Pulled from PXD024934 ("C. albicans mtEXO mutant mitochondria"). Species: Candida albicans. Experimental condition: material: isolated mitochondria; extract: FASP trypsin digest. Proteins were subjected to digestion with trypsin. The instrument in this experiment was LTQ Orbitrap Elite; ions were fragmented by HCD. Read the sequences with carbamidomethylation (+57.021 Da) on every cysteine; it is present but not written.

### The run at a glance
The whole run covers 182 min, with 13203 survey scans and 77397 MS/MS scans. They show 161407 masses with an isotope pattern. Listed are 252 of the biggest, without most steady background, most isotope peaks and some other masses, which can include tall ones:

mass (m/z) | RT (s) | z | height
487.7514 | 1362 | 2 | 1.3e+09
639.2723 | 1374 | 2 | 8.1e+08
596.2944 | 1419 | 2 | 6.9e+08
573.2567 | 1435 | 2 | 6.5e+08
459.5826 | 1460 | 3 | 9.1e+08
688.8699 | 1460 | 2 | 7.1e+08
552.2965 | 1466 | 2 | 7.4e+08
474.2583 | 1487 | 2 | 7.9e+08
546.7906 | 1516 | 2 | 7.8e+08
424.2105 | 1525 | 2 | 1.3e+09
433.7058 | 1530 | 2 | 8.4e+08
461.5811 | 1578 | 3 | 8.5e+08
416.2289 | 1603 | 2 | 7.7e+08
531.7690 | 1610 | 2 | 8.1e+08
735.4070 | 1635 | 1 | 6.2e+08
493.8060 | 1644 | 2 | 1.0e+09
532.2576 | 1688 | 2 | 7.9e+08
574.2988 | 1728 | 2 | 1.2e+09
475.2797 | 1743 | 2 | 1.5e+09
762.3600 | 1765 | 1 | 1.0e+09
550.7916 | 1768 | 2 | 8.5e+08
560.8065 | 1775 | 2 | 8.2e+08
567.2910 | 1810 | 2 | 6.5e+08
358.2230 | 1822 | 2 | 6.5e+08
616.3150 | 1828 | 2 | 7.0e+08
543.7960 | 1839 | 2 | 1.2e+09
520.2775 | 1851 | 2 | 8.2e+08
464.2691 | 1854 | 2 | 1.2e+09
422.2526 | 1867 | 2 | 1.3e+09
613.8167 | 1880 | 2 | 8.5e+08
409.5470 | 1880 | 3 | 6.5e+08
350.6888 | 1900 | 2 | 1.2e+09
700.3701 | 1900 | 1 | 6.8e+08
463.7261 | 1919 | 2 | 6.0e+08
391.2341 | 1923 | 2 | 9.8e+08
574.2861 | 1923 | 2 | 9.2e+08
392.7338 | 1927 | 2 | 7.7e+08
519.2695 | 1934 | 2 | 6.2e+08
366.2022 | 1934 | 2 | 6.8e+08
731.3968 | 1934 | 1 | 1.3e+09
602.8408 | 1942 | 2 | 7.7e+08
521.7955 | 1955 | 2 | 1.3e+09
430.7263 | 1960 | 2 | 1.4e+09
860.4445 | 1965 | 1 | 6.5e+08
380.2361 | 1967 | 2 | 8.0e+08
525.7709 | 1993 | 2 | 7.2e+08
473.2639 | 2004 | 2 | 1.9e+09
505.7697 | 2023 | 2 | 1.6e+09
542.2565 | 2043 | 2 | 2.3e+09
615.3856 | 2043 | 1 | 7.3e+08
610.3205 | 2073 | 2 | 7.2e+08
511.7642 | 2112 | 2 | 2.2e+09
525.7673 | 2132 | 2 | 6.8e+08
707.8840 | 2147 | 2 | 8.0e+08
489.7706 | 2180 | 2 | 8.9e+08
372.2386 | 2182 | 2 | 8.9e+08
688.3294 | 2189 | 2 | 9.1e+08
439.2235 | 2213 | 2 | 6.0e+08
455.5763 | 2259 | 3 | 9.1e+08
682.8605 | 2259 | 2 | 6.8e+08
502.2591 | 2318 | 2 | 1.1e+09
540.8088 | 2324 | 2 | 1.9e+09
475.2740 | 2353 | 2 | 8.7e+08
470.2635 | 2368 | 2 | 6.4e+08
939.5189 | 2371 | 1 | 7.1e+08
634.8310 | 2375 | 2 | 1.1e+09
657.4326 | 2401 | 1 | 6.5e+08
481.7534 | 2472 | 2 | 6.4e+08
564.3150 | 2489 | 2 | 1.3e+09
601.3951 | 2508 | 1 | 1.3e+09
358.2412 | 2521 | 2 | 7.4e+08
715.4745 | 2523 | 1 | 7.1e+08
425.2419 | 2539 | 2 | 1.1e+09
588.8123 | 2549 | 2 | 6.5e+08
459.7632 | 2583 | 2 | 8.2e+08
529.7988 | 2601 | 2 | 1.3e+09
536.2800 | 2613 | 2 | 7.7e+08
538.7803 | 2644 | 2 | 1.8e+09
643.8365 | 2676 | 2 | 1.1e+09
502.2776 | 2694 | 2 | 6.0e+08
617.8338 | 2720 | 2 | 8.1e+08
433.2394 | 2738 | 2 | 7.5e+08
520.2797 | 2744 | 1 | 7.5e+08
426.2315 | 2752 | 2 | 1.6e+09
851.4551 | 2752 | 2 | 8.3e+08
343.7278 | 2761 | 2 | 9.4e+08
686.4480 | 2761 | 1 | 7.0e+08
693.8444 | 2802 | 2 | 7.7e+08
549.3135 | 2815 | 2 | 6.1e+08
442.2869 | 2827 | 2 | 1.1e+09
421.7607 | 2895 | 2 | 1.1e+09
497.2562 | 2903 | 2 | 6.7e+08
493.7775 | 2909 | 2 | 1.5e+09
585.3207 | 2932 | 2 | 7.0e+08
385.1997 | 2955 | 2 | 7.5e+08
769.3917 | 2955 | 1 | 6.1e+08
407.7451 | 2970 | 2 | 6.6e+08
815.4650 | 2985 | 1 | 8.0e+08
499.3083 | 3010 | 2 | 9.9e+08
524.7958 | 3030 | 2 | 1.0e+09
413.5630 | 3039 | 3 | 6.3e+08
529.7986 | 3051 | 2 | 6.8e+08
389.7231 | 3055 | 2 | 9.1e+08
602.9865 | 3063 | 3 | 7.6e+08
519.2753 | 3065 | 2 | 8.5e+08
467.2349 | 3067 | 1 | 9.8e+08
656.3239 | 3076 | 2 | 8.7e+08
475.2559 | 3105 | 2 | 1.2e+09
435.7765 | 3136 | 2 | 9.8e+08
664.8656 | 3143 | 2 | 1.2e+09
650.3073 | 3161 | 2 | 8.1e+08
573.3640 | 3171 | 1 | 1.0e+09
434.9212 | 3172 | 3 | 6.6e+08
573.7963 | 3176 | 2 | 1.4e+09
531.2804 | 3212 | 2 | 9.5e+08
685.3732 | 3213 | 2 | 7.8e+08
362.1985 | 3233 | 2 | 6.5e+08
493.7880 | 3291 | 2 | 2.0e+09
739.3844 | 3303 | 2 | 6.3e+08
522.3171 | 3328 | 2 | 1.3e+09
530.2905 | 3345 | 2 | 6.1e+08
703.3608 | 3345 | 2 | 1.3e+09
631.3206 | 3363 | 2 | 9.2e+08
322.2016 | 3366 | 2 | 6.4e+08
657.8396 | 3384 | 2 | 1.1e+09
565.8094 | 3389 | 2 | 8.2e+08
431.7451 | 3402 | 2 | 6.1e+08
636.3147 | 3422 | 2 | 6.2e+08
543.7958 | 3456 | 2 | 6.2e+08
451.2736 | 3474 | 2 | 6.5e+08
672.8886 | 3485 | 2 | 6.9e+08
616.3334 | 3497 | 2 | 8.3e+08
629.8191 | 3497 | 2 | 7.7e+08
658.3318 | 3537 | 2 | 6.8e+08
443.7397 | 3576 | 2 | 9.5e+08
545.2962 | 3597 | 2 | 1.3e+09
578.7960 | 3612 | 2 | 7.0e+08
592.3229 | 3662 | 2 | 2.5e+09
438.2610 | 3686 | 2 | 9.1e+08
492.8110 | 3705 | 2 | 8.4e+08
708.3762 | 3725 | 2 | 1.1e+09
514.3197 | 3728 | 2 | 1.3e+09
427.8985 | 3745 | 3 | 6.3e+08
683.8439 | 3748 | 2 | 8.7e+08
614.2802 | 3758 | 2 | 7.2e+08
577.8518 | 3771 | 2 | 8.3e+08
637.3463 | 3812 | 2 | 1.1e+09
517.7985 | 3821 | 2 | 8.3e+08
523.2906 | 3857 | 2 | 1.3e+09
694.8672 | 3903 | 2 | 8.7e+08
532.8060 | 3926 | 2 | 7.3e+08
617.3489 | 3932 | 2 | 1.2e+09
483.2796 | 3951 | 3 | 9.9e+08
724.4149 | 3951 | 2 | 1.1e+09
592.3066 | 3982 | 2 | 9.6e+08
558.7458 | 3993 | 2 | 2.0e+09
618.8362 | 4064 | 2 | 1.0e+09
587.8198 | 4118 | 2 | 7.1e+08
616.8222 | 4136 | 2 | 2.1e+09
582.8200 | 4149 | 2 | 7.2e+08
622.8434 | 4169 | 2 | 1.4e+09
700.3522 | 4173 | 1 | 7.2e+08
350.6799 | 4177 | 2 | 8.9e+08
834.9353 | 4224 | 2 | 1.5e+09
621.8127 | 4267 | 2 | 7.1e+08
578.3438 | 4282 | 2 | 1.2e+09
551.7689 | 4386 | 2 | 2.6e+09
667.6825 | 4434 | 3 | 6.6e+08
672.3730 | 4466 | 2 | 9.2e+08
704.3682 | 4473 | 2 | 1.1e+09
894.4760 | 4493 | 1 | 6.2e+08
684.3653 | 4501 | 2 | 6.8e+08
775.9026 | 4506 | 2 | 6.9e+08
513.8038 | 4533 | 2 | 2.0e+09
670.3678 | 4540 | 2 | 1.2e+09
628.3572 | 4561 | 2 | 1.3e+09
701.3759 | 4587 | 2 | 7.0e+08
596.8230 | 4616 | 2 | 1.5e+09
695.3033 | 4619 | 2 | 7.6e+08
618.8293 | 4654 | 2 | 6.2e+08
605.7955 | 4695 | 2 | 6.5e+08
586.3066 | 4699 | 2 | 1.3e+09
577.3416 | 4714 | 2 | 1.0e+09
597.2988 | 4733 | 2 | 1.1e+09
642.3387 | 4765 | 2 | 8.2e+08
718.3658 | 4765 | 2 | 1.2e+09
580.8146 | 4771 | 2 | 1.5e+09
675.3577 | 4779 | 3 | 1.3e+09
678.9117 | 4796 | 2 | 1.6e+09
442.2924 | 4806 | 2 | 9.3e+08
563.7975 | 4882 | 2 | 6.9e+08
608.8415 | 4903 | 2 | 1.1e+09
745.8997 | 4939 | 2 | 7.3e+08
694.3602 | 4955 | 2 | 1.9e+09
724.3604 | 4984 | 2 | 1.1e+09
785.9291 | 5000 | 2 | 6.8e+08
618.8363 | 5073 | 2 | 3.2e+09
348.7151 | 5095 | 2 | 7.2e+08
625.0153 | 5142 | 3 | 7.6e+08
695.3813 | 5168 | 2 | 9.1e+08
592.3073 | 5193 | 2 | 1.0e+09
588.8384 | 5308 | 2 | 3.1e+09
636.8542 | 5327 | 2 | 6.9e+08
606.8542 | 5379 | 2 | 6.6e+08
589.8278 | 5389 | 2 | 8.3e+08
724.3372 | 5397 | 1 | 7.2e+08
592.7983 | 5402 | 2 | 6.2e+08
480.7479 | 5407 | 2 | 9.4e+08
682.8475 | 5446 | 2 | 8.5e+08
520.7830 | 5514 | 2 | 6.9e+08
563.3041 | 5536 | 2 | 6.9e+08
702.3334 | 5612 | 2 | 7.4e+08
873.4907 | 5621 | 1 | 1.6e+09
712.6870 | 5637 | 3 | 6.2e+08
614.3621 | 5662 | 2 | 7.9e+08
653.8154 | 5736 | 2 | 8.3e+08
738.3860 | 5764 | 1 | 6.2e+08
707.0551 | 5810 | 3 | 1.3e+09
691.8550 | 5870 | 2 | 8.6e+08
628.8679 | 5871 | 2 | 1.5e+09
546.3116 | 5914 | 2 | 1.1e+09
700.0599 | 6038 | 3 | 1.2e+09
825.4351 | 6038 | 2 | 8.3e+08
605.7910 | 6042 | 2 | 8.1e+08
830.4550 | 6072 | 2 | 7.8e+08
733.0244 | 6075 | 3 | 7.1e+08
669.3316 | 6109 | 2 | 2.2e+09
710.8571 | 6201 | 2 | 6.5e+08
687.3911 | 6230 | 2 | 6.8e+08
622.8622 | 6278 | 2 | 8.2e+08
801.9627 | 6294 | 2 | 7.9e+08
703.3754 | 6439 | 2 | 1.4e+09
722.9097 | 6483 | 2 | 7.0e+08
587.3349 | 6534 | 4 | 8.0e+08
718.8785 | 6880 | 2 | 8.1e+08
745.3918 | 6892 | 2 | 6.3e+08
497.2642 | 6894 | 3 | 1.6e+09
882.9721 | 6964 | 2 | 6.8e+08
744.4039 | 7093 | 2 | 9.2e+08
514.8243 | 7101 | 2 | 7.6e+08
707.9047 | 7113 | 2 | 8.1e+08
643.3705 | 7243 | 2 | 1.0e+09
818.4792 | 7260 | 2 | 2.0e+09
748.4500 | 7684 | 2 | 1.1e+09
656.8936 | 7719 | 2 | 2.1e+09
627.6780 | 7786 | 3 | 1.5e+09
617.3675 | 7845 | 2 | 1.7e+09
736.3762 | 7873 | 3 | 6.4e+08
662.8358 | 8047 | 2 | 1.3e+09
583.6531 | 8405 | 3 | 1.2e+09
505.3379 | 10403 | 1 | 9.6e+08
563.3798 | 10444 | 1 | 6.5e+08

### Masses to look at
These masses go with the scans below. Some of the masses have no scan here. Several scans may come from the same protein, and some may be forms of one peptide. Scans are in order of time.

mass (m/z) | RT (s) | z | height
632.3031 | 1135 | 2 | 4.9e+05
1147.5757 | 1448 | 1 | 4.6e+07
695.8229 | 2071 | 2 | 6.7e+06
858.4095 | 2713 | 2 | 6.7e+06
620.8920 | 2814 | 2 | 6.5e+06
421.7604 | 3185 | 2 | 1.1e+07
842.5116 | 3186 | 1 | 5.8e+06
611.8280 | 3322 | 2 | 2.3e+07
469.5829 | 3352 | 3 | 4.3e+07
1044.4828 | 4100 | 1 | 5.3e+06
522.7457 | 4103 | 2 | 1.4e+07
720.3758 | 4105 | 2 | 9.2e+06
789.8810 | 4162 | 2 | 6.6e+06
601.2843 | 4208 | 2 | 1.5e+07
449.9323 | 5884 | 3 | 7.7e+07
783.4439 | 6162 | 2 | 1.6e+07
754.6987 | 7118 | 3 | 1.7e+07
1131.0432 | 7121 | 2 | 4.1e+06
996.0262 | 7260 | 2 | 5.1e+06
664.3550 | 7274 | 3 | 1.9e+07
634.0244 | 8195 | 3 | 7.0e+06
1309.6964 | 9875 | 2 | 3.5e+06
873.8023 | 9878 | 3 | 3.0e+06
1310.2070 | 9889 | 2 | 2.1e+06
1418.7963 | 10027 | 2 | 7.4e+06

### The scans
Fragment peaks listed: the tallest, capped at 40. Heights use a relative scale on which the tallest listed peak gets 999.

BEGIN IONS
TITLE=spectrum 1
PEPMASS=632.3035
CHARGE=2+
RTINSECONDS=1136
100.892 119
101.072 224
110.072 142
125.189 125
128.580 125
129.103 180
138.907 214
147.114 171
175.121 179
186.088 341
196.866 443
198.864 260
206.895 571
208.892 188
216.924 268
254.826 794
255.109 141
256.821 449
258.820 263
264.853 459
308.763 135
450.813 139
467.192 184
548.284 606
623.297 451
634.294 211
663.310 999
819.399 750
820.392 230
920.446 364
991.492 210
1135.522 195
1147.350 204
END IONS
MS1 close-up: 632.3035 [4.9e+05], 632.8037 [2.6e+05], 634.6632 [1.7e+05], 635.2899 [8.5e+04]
Top hit: QGSATGVN[Deamidated]GSQTR
Probability: 99%
Protein: Exomer complex subunit (BUD7, Q59N76)
Fragment ions: 101.07: a1, 175.12: y1, 186.09: b2, 255.11: b3-H2O, 548.28: y5, 623.30: prec-H2O²⁺, 663.31: y6, 819.40: y8, 920.45: y9, 991.49: y10, 1135.52: y12

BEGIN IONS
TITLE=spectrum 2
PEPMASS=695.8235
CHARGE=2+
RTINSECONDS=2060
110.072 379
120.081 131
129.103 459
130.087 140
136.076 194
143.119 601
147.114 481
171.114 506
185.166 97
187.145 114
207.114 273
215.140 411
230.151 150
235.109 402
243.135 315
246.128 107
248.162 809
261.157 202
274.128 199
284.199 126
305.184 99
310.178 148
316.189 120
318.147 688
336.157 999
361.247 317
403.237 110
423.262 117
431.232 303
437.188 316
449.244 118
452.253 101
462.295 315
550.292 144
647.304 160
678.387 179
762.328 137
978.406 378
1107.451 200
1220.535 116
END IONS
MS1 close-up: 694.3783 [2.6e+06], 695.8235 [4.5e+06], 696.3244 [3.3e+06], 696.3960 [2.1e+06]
Top hit: AVLESEDGDDVNK
Probability: 99%
Protein: Exomer complex subunit (BUD7, Q59N76)
Fragment ions: 129.10: y1-H2O, 130.09: y1-NH3, 143.12: a2, 147.11: y1, 171.11: b2, 261.16: y2, 284.20: b3, 437.19: y8-H2O²⁺, 647.30: y6, 762.33: y7, 978.41: y9, 1107.45: y10, 1220.54: y11

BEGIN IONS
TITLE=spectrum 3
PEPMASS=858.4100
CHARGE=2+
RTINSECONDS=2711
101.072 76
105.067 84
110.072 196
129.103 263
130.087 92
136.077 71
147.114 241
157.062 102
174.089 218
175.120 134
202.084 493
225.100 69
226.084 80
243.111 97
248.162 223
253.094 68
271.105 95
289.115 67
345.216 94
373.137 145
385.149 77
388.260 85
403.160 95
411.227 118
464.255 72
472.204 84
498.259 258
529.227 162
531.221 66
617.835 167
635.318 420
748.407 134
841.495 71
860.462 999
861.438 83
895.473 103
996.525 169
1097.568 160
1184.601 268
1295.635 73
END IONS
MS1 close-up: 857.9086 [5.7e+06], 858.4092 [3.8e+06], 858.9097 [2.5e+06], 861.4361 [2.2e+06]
Top hit: NSSNQSTTFIHSYTK isolated at M+1
Probability: 99%
Protein: Exomer complex subunit (BUD7, Q59N76)
Fragment ions: 101.07: imm Q, 110.07: imm H, 129.10: y1-H2O, 130.09: y1-NH3, 136.08: imm Y, 147.11: y1, 174.09: a2, 202.08: b2, 225.10: int(HS), 243.11: int(NQ), 248.16: y2, 271.11: b3-H2O, 289.12: b3, 385.15: b4-H2O, 403.16: b4, 411.23: y3, 498.26: y4, 531.22: b5, 635.32: y5, 748.41: y6, 895.47: y7, 996.53: y8, 1097.57: y9, 1184.60: y10, 1295.64: y11-NH3

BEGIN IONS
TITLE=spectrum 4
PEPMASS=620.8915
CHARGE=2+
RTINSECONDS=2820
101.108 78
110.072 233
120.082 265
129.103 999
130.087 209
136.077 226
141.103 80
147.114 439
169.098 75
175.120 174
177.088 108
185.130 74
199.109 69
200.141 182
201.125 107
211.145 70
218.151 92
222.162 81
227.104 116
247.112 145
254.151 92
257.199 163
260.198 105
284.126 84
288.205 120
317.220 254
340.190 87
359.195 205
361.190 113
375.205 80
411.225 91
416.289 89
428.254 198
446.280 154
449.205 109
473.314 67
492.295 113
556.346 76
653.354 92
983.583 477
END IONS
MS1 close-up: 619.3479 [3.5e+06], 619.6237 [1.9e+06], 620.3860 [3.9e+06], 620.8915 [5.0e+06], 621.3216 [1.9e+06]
Top hit: KKPELALELAK isolated at M+1
Probability: 85%
Other candidates: anything else (prob. 15%)
Protein: Exomer complex subunit (BUD7, Q59N76)
Fragment ions: 101.11: a1, 129.10: y1-H2O, 130.09: y1-NH3, 147.11: y1, 200.14: y2-H2O, 201.13: y2-NH3, 218.15: y2, 257.20: b2, 340.19: int(PEL), 411.23: int(PELA), 492.30: y9²⁺, 556.35: y10²⁺, 653.35: int(PELALE), 983.58: y9

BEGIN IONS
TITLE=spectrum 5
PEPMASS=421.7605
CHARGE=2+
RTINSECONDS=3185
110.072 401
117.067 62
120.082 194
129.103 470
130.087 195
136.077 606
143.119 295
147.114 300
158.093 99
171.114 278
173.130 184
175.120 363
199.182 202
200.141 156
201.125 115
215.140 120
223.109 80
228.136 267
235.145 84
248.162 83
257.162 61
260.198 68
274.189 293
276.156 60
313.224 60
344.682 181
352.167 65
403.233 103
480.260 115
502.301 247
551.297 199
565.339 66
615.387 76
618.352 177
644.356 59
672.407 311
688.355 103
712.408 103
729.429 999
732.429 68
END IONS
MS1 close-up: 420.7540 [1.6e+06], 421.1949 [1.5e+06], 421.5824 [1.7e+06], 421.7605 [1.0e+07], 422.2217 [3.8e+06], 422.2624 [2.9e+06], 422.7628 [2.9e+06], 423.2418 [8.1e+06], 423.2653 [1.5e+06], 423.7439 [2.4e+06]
Top hit: IGGLVEVR
Probability: 99%
Protein: Exomer complex subunit (BUD7, Q59N76)
Fragment ions: 143.12: a2, 158.09: y1-NH3, 171.11: b2, 175.12: y1, 200.14: a3, 228.14: b3, 257.16: y2-NH3, 274.19: y2, 403.23: y3, 502.30: y4, 615.39: y5, 672.41: y6, 712.41: y7-NH3, 729.43: y7

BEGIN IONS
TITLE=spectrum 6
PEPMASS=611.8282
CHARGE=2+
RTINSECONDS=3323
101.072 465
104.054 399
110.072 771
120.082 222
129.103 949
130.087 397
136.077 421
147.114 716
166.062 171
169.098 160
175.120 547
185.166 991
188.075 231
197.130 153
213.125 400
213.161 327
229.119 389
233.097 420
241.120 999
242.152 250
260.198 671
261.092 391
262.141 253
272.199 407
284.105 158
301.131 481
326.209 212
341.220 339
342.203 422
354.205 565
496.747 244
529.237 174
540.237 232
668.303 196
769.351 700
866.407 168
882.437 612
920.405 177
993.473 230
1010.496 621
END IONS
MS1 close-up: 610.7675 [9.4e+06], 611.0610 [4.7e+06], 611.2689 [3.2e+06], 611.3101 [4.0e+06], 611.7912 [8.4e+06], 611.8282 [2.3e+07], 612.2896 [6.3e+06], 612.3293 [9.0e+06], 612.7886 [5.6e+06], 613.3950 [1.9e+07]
Top hit: VIQLTQSYDR
Probability: 99%
Protein: Exomer complex subunit (BUD7, Q59N76)
Fragment ions: 101.07: imm Q, 136.08: imm Y, 175.12: y1, 185.17: a2, 213.16: b2, 341.22: b3, 496.75: y8-H2O²⁺, 668.30: y5, 769.35: y6, 882.44: y7, 993.47: y8-NH3, 1010.50: y8

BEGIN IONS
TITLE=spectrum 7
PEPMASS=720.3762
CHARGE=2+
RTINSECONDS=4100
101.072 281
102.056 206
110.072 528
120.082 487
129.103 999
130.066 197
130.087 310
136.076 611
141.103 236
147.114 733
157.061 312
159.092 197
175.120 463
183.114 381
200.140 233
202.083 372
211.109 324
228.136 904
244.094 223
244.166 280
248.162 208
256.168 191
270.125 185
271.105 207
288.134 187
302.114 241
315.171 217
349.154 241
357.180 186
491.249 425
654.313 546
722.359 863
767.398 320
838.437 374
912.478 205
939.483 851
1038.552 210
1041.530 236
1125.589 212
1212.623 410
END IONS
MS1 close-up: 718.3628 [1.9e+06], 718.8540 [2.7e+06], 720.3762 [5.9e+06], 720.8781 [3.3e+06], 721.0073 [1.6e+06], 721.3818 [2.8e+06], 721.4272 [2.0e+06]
Top hit: INSSVTALYNETK
Probability: 99%
Protein: Exomer complex subunit (BUD7, Q59N76)
Fragment ions: 102.06: imm E, 129.10: y1-H2O, 130.09: y1-NH3, 136.08: imm Y, 147.11: y1, 200.14: a2, 202.08: int(NS), 211.11: b2-NH3, 228.14: b2, 244.09: int(NE), 248.16: y2, 315.17: b3, 491.25: y4, 654.31: y5, 767.40: y6, 838.44: y7, 939.48: y8, 1038.55: y9, 1125.59: y10, 1212.62: y11

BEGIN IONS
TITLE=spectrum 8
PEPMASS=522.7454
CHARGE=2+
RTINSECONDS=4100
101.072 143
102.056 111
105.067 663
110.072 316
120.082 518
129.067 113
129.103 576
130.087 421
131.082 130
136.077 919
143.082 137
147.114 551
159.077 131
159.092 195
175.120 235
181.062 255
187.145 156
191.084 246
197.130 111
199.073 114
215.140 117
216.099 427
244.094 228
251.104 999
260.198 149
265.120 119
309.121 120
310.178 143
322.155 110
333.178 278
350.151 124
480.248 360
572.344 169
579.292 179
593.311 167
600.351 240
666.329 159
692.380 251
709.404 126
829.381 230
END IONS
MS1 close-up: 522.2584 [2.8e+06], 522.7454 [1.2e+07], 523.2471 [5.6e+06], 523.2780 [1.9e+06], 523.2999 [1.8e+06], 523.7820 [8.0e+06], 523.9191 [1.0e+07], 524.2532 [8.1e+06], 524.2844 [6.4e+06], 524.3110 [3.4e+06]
Top hit: SQYWFGEK
Probability: 99%
Protein: Exomer complex subunit (BUD7, Q59N76)
Fragment ions: 101.07: imm Q, 102.06: imm E, 120.08: imm F, 129.10: y1-H2O, 130.09: y1-NH3, 136.08: imm Y, 147.11: y1, 159.09: imm W, 199.07: b2-NH3, 216.10: b2, 333.18: y3, 480.25: y4, 666.33: y5

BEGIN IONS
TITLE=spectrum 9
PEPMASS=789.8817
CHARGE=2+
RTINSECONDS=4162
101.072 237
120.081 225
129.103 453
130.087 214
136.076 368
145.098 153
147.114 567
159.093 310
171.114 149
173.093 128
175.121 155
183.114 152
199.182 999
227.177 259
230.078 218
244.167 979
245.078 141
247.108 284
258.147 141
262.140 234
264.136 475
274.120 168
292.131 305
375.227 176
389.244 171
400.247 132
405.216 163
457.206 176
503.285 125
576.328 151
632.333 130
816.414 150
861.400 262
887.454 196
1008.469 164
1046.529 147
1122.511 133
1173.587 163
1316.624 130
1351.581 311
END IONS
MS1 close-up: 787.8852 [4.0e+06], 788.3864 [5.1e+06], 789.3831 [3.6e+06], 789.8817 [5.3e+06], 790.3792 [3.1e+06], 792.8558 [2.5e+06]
Top hit: LINDNFNDEQLDK isolated at M+1
Probability: 99%
Protein: Exomer complex subunit (BUD7, Q59N76)
Fragment ions: 101.07: imm Q, 120.08: imm F, 129.10: y1-H2O, 130.09: y1-NH3, 147.11: y1, 199.18: a2, 227.18: b2, 262.14: y2, 375.23: y3, 457.21: int(INDN), 503.29: y4, 632.33: y5, 861.40: y7, 1008.47: y8, 1122.51: y9, 1316.62: b11, 1351.58: y11

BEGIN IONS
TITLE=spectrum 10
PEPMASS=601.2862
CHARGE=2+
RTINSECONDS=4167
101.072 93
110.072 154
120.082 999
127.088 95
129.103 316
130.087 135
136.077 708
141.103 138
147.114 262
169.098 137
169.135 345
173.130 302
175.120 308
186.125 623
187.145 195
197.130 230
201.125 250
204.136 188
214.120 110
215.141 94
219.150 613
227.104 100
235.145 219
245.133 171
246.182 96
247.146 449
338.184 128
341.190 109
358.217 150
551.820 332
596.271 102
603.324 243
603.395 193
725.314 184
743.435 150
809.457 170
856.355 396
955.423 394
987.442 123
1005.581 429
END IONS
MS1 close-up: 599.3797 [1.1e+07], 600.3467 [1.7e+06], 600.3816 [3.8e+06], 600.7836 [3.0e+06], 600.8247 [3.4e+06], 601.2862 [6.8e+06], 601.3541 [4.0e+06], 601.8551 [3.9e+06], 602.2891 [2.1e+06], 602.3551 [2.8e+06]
Top hit: VFVMEEEYR
Probability: 99%
Protein: Exomer complex subunit (BUD7, Q59N76)
Fragment ions: 120.08: imm F, 136.08: imm Y, 175.12: y1, 219.15: a2, 247.15: b2, 338.18: y2, 596.27: y4, 725.31: y5, 856.36: y6, 955.42: y7

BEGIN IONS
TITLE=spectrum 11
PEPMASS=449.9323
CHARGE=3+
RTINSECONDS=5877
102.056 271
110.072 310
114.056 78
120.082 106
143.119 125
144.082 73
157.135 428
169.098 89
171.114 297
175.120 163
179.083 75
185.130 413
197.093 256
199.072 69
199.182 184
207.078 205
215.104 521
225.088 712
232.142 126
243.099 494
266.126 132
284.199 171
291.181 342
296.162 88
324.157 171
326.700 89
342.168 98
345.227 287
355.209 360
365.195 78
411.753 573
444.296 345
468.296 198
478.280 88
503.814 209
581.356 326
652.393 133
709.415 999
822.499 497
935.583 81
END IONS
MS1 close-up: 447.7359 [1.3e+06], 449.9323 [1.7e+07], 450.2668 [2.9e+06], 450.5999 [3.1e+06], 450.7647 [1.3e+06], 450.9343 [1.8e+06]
Top hit: unassigned

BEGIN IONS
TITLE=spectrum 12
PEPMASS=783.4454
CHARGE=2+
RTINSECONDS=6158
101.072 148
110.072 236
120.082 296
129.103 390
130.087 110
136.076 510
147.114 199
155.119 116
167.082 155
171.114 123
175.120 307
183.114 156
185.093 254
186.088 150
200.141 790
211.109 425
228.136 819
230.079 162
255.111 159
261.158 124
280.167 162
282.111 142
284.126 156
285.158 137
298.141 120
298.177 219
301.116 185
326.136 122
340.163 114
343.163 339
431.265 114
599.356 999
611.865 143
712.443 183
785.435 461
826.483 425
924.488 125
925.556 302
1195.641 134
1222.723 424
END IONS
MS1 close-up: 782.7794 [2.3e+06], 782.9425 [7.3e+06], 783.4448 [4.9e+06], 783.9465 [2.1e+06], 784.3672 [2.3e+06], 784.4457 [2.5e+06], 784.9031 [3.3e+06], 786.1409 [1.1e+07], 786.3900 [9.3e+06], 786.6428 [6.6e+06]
Top hit: NLDPSLVNLPAGNLK isolated at M+1
Probability: 99%
Protein: Exomer complex subunit (BUD7, Q59N76)
Fragment ions: 129.10: y1-H2O, 130.09: y1-NH3, 147.11: y1, 167.08: int(PS-H2O), 185.09: int(PS), 200.14: a2, 211.11: b2-NH3, 228.14: b2, 280.17: int(PSL-H2O), 285.16: int(GNL), 298.18: int(PSL), 326.14: b3-NH3, 340.16: int(PAGN), 343.16: b3, 431.27: y4, 599.36: y6, 611.87: y12²⁺, 712.44: y7, 826.48: y8, 925.56: y9, 1222.72: y12

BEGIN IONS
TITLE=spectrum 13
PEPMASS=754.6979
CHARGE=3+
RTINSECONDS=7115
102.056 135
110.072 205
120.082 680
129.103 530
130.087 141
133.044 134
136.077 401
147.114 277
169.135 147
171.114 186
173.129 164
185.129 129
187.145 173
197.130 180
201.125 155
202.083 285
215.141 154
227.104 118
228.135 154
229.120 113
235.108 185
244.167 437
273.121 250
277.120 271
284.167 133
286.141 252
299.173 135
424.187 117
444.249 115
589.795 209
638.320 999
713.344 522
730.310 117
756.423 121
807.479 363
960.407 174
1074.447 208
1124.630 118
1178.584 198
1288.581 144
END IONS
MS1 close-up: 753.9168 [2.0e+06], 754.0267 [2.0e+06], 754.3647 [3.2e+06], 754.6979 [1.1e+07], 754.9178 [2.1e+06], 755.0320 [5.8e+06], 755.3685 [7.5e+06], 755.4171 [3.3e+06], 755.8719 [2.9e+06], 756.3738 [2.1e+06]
Top hit: LGDFENALLTLNSCPMNSHK isolated at M+1
Probability: 85%
Other candidates: anything else (prob. 15%)
Protein: Exomer complex subunit (BUD7, Q59N76)
Fragment ions: 102.06: imm E, 110.07: imm H, 120.08: imm F, 129.10: y1-H2O, 130.09: y1-NH3, 133.04: imm C(cam), 147.11: y1, 171.11: b2, 286.14: b3, 299.17: int(NAL), 713.34: y6, 730.31: b7-NH3, 960.41: y8, 1074.45: y9, 1288.58: y11

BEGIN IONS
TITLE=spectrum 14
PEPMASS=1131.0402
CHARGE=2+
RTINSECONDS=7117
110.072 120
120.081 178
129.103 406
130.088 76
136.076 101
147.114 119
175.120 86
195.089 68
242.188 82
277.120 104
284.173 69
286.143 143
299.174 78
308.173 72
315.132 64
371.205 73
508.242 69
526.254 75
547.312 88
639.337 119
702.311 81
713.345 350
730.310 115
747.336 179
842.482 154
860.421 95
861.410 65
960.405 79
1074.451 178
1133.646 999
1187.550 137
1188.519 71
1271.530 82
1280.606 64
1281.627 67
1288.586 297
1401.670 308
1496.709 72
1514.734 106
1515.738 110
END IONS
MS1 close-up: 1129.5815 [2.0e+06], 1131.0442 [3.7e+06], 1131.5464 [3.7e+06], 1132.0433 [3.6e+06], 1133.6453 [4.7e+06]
Top hit: LGDFENALLTLNSCPMNSHK
Probability: 99%
Protein: Exomer complex subunit (BUD7, Q59N76)
Fragment ions: 110.07: imm H, 120.08: imm F, 129.10: y1-H2O, 130.09: y1-NH3, 147.11: y1, 277.12: int(FE), 284.17: y2, 286.14: b3, 299.17: int(NAL), 315.13: int(ENA), 371.21: y3, 713.35: y6, 730.31: b7-NH3, 747.34: b7, 860.42: b8, 960.41: y8, 1074.45: y9, 1288.59: y11, 1401.67: y12

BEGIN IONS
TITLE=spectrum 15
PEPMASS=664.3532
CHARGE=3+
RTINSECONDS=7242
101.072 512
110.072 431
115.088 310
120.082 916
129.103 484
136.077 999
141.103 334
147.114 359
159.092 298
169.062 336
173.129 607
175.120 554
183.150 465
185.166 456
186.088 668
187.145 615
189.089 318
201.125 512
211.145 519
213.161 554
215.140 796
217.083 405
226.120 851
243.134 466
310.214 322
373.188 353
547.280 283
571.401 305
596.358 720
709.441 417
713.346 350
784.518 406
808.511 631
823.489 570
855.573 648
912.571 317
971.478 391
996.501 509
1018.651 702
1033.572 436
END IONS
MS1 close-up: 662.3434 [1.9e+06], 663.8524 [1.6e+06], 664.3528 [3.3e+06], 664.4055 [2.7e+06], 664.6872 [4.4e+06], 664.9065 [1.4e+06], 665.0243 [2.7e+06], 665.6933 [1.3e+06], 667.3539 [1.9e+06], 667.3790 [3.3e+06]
Top hit: LPQFIELGPPDLCNIHK
Probability: 90%
Protein: Exomer complex subunit (BUD7, Q59N76)
Fragment ions: 101.07: imm Q, 110.07: imm H, 120.08: imm F, 129.10: y1-H2O, 147.11: y1, 183.15: a2, 211.15: b2, 547.28: y9²⁺, 996.50: y8

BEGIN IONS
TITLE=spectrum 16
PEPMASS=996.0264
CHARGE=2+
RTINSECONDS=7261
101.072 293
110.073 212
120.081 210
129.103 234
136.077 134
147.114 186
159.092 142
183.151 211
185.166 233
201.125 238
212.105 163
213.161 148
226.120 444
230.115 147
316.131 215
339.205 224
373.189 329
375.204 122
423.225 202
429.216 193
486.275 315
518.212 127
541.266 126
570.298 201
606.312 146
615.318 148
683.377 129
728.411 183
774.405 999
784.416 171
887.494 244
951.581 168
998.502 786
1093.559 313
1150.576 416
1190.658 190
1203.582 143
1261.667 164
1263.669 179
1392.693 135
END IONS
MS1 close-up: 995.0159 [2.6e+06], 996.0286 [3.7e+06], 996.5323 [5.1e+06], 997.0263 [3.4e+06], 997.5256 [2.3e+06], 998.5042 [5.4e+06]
Top hit: LPQFIELGPPDLCNIHK
Probability: 99%
Protein: Exomer complex subunit (BUD7, Q59N76)
Fragment ions: 101.07: imm Q, 110.07: imm H, 120.08: imm F, 129.10: y1-H2O, 147.11: y1, 183.15: a2, 339.21: b3, 373.19: int(PQF), 423.23: int(PPDL), 486.28: b4, 615.32: int(PQFIE), 728.41: b6, 784.42: y6, 1093.56: y9, 1150.58: y10, 1263.67: y11, 1392.69: y12

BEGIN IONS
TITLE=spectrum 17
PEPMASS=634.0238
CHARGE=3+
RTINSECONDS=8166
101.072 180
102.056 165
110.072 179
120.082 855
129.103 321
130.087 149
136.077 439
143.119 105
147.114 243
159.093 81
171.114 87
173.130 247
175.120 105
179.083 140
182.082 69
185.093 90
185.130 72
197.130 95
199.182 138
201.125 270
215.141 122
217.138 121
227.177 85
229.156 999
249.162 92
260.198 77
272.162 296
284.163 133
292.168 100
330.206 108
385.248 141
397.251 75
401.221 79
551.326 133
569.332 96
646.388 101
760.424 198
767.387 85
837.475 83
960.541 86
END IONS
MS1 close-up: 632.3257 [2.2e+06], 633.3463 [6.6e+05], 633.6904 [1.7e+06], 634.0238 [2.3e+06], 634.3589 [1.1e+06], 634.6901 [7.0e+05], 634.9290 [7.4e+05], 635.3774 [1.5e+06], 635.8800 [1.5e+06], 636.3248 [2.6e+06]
Top hit: not identified

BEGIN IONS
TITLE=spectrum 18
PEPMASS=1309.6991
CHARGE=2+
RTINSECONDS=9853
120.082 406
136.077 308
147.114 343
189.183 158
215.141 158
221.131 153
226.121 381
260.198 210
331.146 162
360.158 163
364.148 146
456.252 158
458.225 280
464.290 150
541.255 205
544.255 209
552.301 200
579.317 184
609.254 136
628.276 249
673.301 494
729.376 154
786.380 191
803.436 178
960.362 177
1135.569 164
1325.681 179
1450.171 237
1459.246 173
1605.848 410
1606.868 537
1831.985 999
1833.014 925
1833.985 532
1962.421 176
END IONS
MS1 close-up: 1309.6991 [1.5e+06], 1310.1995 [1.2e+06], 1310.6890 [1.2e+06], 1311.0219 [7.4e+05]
Top hit: LGCNVEIPQPTLINNYLVDGFIK isolated at M+1
Probability: 90%
Protein: Exomer complex subunit (BUD7, Q59N76)
Fragment ions: 120.08: imm F, 136.08: imm Y, 147.11: y1, 215.14: int(TL), 226.12: int(PQ), 260.20: y2, 331.15: b3, 464.29: y4, 544.26: b5, 579.32: y5, 673.30: b6, 786.38: b7, 1606.87: y14, 1831.99: y16

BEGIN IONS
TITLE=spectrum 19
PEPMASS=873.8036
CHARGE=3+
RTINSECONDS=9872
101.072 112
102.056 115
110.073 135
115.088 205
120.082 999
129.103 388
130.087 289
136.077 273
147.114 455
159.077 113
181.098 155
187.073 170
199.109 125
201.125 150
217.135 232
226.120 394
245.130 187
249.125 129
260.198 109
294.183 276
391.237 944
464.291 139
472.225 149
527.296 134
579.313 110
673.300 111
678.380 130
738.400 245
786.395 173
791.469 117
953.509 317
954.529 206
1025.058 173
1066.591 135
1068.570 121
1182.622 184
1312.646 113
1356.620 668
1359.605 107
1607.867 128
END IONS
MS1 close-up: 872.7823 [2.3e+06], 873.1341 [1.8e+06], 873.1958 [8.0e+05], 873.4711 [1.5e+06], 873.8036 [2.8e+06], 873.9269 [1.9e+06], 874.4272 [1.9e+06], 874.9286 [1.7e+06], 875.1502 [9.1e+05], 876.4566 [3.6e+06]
Top hit: LGCNVEIPQPTLINNYLVDGFIK isolated at M+2
Probability: 98%
Protein: Exomer complex subunit (BUD7, Q59N76)
Fragment ions: 101.07: imm Q, 102.06: imm E, 120.08: imm F, 129.10: y1-H2O, 130.09: y1-NH3, 136.08: imm Y, 147.11: y1, 260.20: y2, 464.29: y4, 579.31: y5, 673.30: b6, 678.38: y6, 786.40: b7, 791.47: y7, 954.53: y8, 1068.57: y9, 1182.62: y10

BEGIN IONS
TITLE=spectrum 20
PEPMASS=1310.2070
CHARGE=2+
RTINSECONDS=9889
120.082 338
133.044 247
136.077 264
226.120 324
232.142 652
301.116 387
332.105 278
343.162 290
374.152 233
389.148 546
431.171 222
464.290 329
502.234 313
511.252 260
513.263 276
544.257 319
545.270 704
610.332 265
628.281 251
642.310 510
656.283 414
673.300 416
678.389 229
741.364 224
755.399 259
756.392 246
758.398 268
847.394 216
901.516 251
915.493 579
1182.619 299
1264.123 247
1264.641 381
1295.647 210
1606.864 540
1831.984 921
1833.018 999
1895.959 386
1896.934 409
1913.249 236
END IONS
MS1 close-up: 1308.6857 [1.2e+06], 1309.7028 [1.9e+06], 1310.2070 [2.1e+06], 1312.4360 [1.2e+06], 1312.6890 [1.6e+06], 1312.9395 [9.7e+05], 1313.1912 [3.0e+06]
Top hit: LGCNVEIPQPTLINNYLVDGFIK isolated at M+2
Probability: 90%
Protein: Exomer complex subunit (BUD7, Q59N76)
Fragment ions: 120.08: imm F, 133.04: imm C(cam), 136.08: imm Y, 332.11: int(GCN), 343.16: int(NVE), 374.15: int(CNV), 431.17: int(GCNV), 464.29: y4, 544.26: b5, 656.28: b6-NH3, 673.30: b6, 678.39: y6, 1182.62: y10, 1606.86: y14, 1831.98: y16

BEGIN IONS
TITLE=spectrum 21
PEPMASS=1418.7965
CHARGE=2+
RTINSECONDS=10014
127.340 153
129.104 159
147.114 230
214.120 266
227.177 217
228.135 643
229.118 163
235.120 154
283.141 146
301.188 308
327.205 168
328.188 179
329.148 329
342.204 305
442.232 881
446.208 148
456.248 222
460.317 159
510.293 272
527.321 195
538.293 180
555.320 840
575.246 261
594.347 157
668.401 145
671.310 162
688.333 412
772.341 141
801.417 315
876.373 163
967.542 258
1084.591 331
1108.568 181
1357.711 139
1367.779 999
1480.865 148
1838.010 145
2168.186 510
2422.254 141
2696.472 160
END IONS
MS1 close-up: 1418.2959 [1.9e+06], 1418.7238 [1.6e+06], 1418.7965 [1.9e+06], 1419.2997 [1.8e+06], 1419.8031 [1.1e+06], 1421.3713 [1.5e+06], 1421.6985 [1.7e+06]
Top hit: INVDLIPANYELIPHVFIAQDSLIK isolated at M+1
Probability: 90%
Protein: Increased recombination centers protein 22-2 (IRC22-2, Q59XW9)
Fragment ions: 129.10: y1-H2O, 147.11: y1, 214.12: int(NV), 227.18: int(LI), 228.14: b2, 229.12: int(DL), 235.12: int(PH), 283.14: int(PAN), 327.21: b3, 328.19: int(VDL), 329.15: int(NVD), 342.20: int(DLI), 442.23: b4, 446.21: int(PANY), 460.32: y4, 527.32: a5, 538.29: b5-NH3, 555.32: b5, 575.25: int(PANYE), 594.35: int(PHVFI), 668.40: b6, 688.33: int(PANYEL), 1084.59: y19²⁺, 1367.78: y12, 1480.87: y13, 2168.19: y19

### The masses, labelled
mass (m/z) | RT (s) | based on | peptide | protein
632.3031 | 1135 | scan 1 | QGSATGVN[Deamidated]GSQTR | BUD7
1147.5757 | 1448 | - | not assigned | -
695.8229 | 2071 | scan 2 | AVLESEDGDDVNK | BUD7
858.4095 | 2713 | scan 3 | NSSNQSTTFIHSYTK isolated at M+1 | BUD7
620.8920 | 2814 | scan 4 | KKPELALELAK isolated at M+1 | BUD7
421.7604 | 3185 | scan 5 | IGGLVEVR | BUD7
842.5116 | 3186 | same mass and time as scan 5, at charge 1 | IGGLVEVR | BUD7
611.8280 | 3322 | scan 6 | VIQLTQSYDR | BUD7
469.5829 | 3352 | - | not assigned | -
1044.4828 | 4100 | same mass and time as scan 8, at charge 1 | SQYWFGEK | BUD7
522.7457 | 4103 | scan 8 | SQYWFGEK | BUD7
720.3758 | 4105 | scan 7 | INSSVTALYNETK | BUD7
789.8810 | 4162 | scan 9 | LINDNFNDEQLDK isolated at M+1 | BUD7
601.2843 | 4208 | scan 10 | VFVMEEEYR | BUD7
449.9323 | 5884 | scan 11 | not assigned | -
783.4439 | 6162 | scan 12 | NLDPSLVNLPAGNLK isolated at M+1 | BUD7
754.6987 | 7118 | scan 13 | LGDFENALLTLNSCPMNSHK isolated at M+1 | BUD7
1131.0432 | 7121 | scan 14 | LGDFENALLTLNSCPMNSHK | BUD7
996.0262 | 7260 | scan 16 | LPQFIELGPPDLCNIHK | BUD7
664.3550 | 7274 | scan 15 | LPQFIELGPPDLCNIHK | BUD7
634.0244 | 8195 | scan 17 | not assigned | -
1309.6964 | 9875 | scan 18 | LGCNVEIPQPTLINNYLVDGFIK isolated at M+1 | BUD7
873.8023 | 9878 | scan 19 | LGCNVEIPQPTLINNYLVDGFIK isolated at M+2 | BUD7
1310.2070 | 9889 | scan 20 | LGCNVEIPQPTLINNYLVDGFIK isolated at M+2 | BUD7
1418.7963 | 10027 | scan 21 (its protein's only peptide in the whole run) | INVDLIPANYELIPHVFIAQDSLIK isolated at M+1 | IRC22-2 (rests on one peptide)

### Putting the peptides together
- Scans 1, 2, 3, 4, 5, 6, 7, 8, 9, 10, 12, 13, 14, 15, 16, 18, 19 and 20: 14 peptides of Exomer complex subunit (BUD7, Q59N76). These scans cover residues 28-44, 87-94, 136-148, 161-181, 213-245, 306-316, 339-358, 402-416, 445-453, 457-469, 646-660 and 707-719 of its 764 residues.